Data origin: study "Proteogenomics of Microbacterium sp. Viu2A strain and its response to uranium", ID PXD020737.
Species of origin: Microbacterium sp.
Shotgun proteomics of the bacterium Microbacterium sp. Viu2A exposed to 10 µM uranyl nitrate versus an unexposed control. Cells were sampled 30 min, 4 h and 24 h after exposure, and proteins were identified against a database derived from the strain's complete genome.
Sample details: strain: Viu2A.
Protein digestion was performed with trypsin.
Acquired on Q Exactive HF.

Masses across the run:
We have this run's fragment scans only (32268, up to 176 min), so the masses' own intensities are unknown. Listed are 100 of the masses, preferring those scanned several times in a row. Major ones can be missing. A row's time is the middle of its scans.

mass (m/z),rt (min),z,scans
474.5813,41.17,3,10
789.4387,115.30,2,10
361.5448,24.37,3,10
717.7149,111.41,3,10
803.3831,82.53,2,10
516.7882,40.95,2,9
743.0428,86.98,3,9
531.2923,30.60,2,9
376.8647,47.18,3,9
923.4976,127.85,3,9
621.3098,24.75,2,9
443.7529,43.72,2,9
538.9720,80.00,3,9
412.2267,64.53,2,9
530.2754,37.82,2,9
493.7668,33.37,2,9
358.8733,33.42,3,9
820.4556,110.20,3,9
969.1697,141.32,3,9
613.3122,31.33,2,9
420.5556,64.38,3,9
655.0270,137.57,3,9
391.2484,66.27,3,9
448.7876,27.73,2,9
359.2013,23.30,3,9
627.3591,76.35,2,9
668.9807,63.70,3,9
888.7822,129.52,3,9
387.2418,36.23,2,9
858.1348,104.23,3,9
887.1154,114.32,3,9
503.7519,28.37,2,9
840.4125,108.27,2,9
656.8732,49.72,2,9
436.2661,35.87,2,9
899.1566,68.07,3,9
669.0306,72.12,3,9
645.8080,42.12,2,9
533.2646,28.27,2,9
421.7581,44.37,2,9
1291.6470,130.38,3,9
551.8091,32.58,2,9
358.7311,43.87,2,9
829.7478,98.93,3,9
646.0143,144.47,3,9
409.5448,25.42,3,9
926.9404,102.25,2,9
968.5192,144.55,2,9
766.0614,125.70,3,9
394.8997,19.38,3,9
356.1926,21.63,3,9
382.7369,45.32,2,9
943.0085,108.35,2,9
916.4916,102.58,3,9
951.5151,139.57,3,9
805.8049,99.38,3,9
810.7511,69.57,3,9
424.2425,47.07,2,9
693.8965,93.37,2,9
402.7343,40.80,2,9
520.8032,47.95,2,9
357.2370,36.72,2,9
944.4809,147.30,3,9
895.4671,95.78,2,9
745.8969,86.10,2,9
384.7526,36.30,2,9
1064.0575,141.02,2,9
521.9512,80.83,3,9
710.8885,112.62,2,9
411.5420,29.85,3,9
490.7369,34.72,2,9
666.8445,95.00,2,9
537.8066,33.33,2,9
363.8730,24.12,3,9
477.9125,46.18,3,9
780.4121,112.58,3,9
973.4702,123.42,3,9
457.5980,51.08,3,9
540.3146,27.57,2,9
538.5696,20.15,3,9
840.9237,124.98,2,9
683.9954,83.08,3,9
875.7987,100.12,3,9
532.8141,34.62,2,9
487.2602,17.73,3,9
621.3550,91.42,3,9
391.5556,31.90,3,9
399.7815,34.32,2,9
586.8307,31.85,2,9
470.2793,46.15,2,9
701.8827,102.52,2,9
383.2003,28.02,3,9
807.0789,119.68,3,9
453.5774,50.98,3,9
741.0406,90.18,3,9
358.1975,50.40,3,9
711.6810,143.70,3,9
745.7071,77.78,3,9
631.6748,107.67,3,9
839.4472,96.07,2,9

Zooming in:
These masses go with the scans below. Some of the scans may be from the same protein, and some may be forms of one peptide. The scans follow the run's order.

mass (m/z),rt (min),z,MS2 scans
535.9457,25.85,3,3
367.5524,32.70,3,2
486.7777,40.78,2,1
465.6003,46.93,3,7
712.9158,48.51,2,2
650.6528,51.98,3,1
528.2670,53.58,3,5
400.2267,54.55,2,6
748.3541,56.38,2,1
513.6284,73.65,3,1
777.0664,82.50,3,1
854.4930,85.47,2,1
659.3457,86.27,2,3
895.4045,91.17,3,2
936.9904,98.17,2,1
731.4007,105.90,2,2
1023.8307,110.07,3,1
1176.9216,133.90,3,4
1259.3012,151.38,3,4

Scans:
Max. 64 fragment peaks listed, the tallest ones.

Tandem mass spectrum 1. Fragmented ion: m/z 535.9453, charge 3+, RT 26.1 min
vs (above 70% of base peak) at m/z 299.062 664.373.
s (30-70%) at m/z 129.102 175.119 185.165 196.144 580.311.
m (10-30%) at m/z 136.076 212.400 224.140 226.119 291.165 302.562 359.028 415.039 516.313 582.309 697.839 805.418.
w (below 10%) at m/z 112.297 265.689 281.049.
Likeliest peptide: no reliable match

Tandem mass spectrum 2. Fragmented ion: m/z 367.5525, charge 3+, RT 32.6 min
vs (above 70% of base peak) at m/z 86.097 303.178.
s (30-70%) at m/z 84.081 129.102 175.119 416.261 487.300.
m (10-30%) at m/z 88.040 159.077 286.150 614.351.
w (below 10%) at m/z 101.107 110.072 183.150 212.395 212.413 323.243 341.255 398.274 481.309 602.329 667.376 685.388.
Likeliest peptide: KLVGTDALQR (confident)
Protein: DUF885 domain-containing protein (MLI01_18650, A0A4Y4B987, Microbacterium maritypicum)
What each peak is: 84.08 = imm K-NH3, 86.10 = imm L/I, 88.04 = imm D, 101.11 = a1, 159.08 = int GT, 175.12 = y1, 286.15 = y2-NH3, 303.18 = y2, 323.24 = b3-H2O, 341.26 = b3, 398.27 = b4, 416.26 = y3, 481.31 = b5-H2O, 487.30 = y4, 602.33 = y5, 614.35 = b6, 667.38 = b7-H2O, 685.39 = b7

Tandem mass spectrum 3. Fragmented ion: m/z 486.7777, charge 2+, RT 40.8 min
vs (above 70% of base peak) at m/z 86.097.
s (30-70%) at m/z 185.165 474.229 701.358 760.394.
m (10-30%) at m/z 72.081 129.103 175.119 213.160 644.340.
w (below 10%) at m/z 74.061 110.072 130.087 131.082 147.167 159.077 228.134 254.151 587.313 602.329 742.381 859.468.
Relative to scan 2, the neutral mass is about 128.09 Da lighter. The peaks in common include that scan's y1 and y5. Shifted by that mass: that scan's b3 to 213.16 (b2 here).
Likeliest peptide: LVGTDALQR (confident)
Protein: DUF885 domain-containing protein (MLI01_18650, A0A4Y4B987, Microbacterium maritypicum)
What each peak is: 72.08 = imm V, 74.06 = imm T, 86.10 = imm L/I, 131.08 = int GT-CO, 159.08 = int GT, 175.12 = y1, 185.17 = a2, 213.16 = b2, 602.33 = y5, 742.38 = y7-H2O, 760.39 = y7, 859.47 = y8

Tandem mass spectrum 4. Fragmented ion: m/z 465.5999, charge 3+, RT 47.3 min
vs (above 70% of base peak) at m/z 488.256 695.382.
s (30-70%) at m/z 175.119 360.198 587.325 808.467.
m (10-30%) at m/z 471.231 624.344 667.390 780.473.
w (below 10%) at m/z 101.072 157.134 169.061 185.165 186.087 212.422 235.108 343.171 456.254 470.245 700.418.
Likeliest peptide: ADRLPAALVQGQR (confident)
Protein: 6-phosphogluconate dehydrogenase, decarboxylating (gndA, A0AAJ5VDA5, Microbacterium maritypicum)
What each peak is: 101.07 = imm Q, 169.06 = b2-H2O, 175.12 = y1, 186.09 = int QG, 343.17 = b3, 360.20 = y3, 456.25 = b4, 470.25 = y4-H2O, 471.23 = y4-NH3, 488.26 = y4, 587.33 = y5, 624.34 = b6, 667.39 = a7, 695.38 = b7, 780.47 = a8, 808.47 = b8

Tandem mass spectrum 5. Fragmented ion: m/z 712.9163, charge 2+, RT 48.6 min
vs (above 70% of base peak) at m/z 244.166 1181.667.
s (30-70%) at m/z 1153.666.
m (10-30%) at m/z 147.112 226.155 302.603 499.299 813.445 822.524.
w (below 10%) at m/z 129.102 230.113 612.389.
Likeliest peptide: SAAIRIPITGSNPK (probable)
Protein: Type I glutamate--ammonia ligase (glnA, A0ACD4BAB0, Microbacterium maritypicum)
What each peak is: 129.10 = y1-H2O, 147.11 = y1, 226.16 = y2-H2O, 230.11 = b3, 244.17 = y2, 499.30 = b5, 612.39 = b6, 813.45 = y8, 822.52 = b8, 1153.67 = a12, 1181.67 = b12

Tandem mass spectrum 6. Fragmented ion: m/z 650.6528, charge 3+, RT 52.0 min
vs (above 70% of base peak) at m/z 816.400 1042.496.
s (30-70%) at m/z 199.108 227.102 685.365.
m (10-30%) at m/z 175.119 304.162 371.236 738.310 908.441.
Likeliest peptide: KYTPSPYAPEMGQEPVR (probable)
Protein: DUF2255 family protein (F6W70_10525, A0AAD3X5R1, Microbacterium maritypicum)
What each peak is: 175.12 = y1, 199.11 = int TP, 227.10 = int PE, 371.24 = y3, 685.37 = y6, 816.40 = y7, 908.44 = b8, 1042.50 = y9

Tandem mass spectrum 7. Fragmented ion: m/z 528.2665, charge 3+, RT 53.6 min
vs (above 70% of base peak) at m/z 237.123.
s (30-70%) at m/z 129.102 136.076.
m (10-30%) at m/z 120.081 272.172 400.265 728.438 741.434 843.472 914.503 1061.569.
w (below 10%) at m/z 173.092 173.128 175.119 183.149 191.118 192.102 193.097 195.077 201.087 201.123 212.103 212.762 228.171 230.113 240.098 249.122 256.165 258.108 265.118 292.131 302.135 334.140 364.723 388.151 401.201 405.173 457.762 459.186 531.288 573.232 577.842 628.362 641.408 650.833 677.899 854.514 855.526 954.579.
Likeliest peptide: TYQEFADSLQKPR (confident)
Protein: 6-phosphogluconate dehydrogenase, decarboxylating (gndA, A0AAJ5VDA5, Microbacterium maritypicum)
What each peak is: 120.08 = imm F, 136.08 = imm Y, 173.13 = int SL-CO, 175.12 = y1, 201.12 = int SL, 230.11 = int QE-CO, 237.12 = a2, 240.10 = int QE-H2O, 258.11 = int QE, 265.12 = b2, 272.17 = y2, 292.13 = int YQ, 334.14 = int FAD, 364.72 = y6 2+, 400.27 = y3, 405.17 = int QEF, 457.76 = y8 2+, 531.29 = y9 2+, 641.41 = y5, 650.83 = y11-H2O 2+, 728.44 = y6, 843.47 = y7, 914.50 = y8, 1061.57 = y9

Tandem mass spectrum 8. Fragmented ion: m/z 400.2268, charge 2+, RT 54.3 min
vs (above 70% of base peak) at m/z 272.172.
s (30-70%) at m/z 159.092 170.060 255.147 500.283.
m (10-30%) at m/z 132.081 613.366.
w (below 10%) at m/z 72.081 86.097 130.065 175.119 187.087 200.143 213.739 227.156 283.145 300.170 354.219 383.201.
Likeliest peptide: KGNLDPR (likely)
Protein: Replicative DNA helicase (MLI01_02240, A0A4Y4B393, Microbacterium maritypicum), if the peptide is right
What each peak is: 86.10 = imm L/I, 175.12 = y1, 255.15 = y2-NH3, 272.17 = y2, 283.15 = b3-NH3, 300.17 = b3, 500.28 = y4

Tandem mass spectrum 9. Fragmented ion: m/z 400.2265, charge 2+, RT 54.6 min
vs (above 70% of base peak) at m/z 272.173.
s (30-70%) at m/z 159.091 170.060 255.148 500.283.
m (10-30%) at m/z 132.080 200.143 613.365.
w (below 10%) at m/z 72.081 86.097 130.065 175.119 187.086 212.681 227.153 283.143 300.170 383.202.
Likeliest peptide: KGNLDPR (probable)
Protein: Replicative DNA helicase (MLI01_02240, A0A4Y4B393, Microbacterium maritypicum)
What each peak is: 86.10 = imm L/I, 175.12 = y1, 255.15 = y2-NH3, 272.17 = y2, 283.14 = b3-NH3, 300.17 = b3, 500.28 = y4

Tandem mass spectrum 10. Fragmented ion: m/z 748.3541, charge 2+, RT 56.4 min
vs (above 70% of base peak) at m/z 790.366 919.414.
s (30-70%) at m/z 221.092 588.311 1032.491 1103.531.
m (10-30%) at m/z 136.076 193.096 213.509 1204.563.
Likeliest peptide: GYATALESDADVQR (confident)
Protein: Pyridoxamine 5'-phosphate oxidase (MLI01_04310, A0A4Y4B1Q8, Microbacterium maritypicum)
What each peak is: 136.08 = imm Y, 193.10 = a2, 221.09 = b2, 588.31 = y5, 790.37 = y7, 919.41 = y8, 1032.49 = y9, 1103.53 = y10, 1204.56 = y11

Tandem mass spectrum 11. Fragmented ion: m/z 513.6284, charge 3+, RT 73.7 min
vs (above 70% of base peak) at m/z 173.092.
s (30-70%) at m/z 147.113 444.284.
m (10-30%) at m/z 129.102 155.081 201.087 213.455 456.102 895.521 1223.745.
Likeliest peptide: AETAGLRPWIPTVK (possible)
Protein: Pyridoxamine 5'-phosphate oxidase (MLI01_04310, A0A4Y4B1Q8, Microbacterium maritypicum), if the peptide is right
What each peak is: 129.10 = y1-H2O, 147.11 = y1, 173.09 = a2, 201.09 = b2, 444.28 = y4

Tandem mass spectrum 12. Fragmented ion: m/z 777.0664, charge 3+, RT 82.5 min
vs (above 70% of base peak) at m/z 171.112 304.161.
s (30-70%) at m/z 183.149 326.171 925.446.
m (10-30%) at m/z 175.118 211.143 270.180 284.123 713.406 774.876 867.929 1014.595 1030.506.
Likeliest peptide: AVVPLDSVFPQGVTSEQRDER (probable)
Protein: endopeptidase La (F6W70_05640, A0AAD3X6D0, Microbacterium maritypicum)
What each peak is: 171.11 = b2, 175.12 = y1, 183.15 = int PL-CO, 211.14 = int PL, 270.18 = b3, 304.16 = y2, 326.17 = int PLD, 774.88 = y13 2+, 867.93 = y15 2+, 925.45 = y16 2+, 1030.51 = y18 2+

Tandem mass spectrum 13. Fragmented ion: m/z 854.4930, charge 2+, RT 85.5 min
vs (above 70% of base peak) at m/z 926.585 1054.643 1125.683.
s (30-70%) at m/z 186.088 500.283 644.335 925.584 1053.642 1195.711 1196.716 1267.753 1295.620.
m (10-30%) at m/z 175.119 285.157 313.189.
Likeliest peptide: EAIQAAAGAPVQLTVLR (probable)
Protein: endopeptidase La (F6W70_05640, A0AAD3X6D0, Microbacterium maritypicum)
What each peak is: 175.12 = y1, 925.58 = y8, 1053.64 = y10, 1195.71 = y12
Apparently also in the isolation window: ANVEFFDEIGSPGGAAK, charge 2, m/z 854.91; its peaks: 186.09 = b2, 285.16 = b3, 500.28 = y6, 644.34 = y8, 1295.62 = y13

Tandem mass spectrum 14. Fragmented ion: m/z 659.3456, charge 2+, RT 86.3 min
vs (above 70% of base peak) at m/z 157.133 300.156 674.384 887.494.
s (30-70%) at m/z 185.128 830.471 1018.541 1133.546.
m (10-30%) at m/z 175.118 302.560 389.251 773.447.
Likeliest peptide: ALDMGGVGLDTLR (confident)
Protein: DUF885 domain-containing protein (MLI01_18650, A0A4Y4B987, Microbacterium maritypicum)
What each peak is: 157.13 = a2, 175.12 = y1, 185.13 = b2, 300.16 = b3, 389.25 = y3, 674.38 = y6, 773.45 = y7, 830.47 = y8, 887.49 = y9, 1018.54 = y10

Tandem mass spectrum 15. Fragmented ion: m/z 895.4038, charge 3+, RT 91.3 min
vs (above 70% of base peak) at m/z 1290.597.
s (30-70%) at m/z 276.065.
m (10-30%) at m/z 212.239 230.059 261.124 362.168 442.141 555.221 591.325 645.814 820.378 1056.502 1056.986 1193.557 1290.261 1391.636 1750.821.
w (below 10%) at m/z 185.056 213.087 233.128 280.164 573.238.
Likeliest peptide: C[Carbamidomethyl]DPSLPYTPDFTPPFEGGDNKSSR (probable)
Protein: Valine--tRNA ligase (valS, A0AAD3X5E4, Microbacterium maritypicum)
What each peak is: 213.09 = int DP, 233.13 = int PY-CO, 261.12 = int PY, 276.07 = b2, 442.14 = b4-H2O, 555.22 = b5-H2O, 573.24 = b5, 591.33 = y5, 645.81 = y12 2+, 820.38 = y8, 1056.50 = y19 2+, 1193.56 = y11, 1290.60 = y12, 1391.64 = y13, 1750.82 = y16

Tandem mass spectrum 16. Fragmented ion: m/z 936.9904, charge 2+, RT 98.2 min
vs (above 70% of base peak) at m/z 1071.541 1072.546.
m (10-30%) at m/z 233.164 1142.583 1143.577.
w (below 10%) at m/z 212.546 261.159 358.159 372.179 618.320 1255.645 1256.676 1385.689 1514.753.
Likeliest peptide: FLVEELAPATGEVDAVGR (possible)
Protein: DUF885 domain-containing protein (MLI01_18650, A0A4Y4B987, Microbacterium maritypicum), if the peptide is right
What each peak is: 233.16 = a2, 261.16 = b2, 358.16 = int VEE, 372.18 = int EEL, 618.32 = b5, 1071.54 = y11, 1072.55 = y11 iso1, 1142.58 = y12, 1143.58 = y12 iso1, 1255.65 = y13

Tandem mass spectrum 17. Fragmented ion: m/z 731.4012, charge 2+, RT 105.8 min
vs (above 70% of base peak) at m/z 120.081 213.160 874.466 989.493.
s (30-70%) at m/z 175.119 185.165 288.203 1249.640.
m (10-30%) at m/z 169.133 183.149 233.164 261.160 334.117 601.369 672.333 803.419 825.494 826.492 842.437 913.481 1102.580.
Likeliest peptide: VLFLDASDDVLVR (confident)
Protein: RNase adapter RapZ (rapZ, A0ACD4BA81, Microbacterium maritypicum)
What each peak is: 120.08 = imm F, 175.12 = y1, 185.17 = a2, 213.16 = b2, 233.16 = int LF-CO, 261.16 = int LF, 601.37 = y5, 803.42 = y7, 874.47 = y8, 989.49 = y9, 1102.58 = y10, 1249.64 = y11

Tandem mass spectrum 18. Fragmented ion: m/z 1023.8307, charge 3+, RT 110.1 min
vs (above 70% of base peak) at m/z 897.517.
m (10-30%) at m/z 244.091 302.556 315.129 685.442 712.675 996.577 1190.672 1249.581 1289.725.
Likeliest peptide: DAGADYFLAPAANC[Carbamidomethyl]DEVVGHVPDGLQVIR (probable)
Protein: endopeptidase La (F6W70_05640, A0AAD3X6D0, Microbacterium maritypicum)
What each peak is: 244.09 = b3, 315.13 = b4, 685.44 = y6, 897.52 = y8, 996.58 = y9, 1190.67 = y11, 1289.73 = y12

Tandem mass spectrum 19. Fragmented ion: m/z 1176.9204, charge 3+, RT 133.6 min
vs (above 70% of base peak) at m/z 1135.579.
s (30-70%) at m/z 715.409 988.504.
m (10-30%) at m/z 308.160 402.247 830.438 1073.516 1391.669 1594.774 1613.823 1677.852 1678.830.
Likeliest peptide: DLYEKPNNVFVAGFIGSPAM[Oxidation]NLFSADLAEGGIR (probable)
Protein: Sn-glycerol-3-phosphate ABC transporter ATP-binding protein UgpC (ugpC, A0ACD4B422, Microbacterium maritypicum)
What each peak is: 402.25 = y4, 715.41 = y7, 830.44 = y8, 988.50 = y10, 1073.52 = b9, 1135.58 = y11, 1594.77 = b14, 1613.82 = y16-CH4SO, 1677.85 = y16

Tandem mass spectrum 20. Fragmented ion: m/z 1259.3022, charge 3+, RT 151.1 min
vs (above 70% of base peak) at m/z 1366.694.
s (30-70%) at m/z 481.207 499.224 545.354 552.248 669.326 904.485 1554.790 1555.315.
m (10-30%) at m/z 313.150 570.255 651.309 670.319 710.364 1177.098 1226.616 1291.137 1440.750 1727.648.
Likeliest peptide: AGGPTDAVIDSLVEVFEPGDIIVDGGNAYFPDTIRR (possible)
Protein: 6-phosphogluconate dehydrogenase, decarboxylating (gndA, A0AAJ5VDA5, Microbacterium maritypicum), if the peptide is right
What each peak is: 313.15 = int GGPT, 481.21 = b6-H2O, 499.22 = b6, 545.35 = y4, 552.25 = b7-H2O, 570.26 = b7, 651.31 = b8-H2O, 669.33 = b8, 1366.69 = y12

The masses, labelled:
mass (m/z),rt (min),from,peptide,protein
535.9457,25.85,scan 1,not assigned,-
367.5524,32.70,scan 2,KLVGTDALQR,DUF885 domain-containing protein (A0A4Y4B987)
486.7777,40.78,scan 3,LVGTDALQR,DUF885 domain-containing protein (A0A4Y4B987)
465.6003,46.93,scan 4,ADRLPAALVQGQR,gndA
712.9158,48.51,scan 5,SAAIRIPITGSNPK,glnA
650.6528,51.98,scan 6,KYTPSPYAPEMGQEPVR,DUF2255 family protein (A0AAD3X5R1)
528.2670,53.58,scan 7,TYQEFADSLQKPR,gndA
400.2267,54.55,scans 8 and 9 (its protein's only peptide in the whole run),KGNLDPR,Replicative DNA helicase (A0A4Y4B393) (rests on one peptide)
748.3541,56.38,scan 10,GYATALESDADVQR,Pyridoxamine 5'-phosphate oxidase (A0A4Y4B1Q8)
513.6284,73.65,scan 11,AETAGLRPWIPTVK (uncertain),"Pyridoxamine 5'-phosphate oxidase (A0A4Y4B1Q8), if the peptide is right"
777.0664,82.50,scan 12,AVVPLDSVFPQGVTSEQRDER,endopeptidase La (A0AAD3X6D0)
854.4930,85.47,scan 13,EAIQAAAGAPVQLTVLR,endopeptidase La (A0AAD3X6D0)
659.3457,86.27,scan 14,ALDMGGVGLDTLR,DUF885 domain-containing protein (A0A4Y4B987)
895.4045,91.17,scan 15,C[Carbamidomethyl]DPSLPYTPDFTPPFEGGDNKSSR,valS
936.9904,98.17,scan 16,FLVEELAPATGEVDAVGR (uncertain),"DUF885 domain-containing protein (A0A4Y4B987), if the peptide is right"
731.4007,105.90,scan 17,VLFLDASDDVLVR,rapZ
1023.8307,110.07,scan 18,DAGADYFLAPAANC[Carbamidomethyl]DEVVGHVPDGLQVIR,endopeptidase La (A0AAD3X6D0)
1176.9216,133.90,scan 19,DLYEKPNNVFVAGFIGSPAM[Oxidation]NLFSADLAEGGIR,ugpC
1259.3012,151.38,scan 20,AGGPTDAVIDSLVEVFEPGDIIVDGGNAYFPDTIRR (uncertain),"gndA, if the peptide is right"

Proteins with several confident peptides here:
- Scans 2, 3 and 14: 3 peptides of DUF885 domain-containing protein (MLI01_18650, A0A4Y4B987, Microbacterium maritypicum). These scans cover residues 297-306 and 540-552 of its 558 residues. Scan 16 may belong here too.
- Scans 4 and 7: 2 peptides of 6-phosphogluconate dehydrogenase, decarboxylating (gndA, A0AAJ5VDA5, Microbacterium maritypicum). These scans cover residues 59-71 and 436-448 of its 482 residues. Scan 20 may belong here too.
- Scans 12, 13 and 18: 3 peptides of endopeptidase La (F6W70_05640, A0AAD3X6D0, Microbacterium maritypicum). These scans cover residues 103-123, 188-204 and 304-332 of its 363 residues.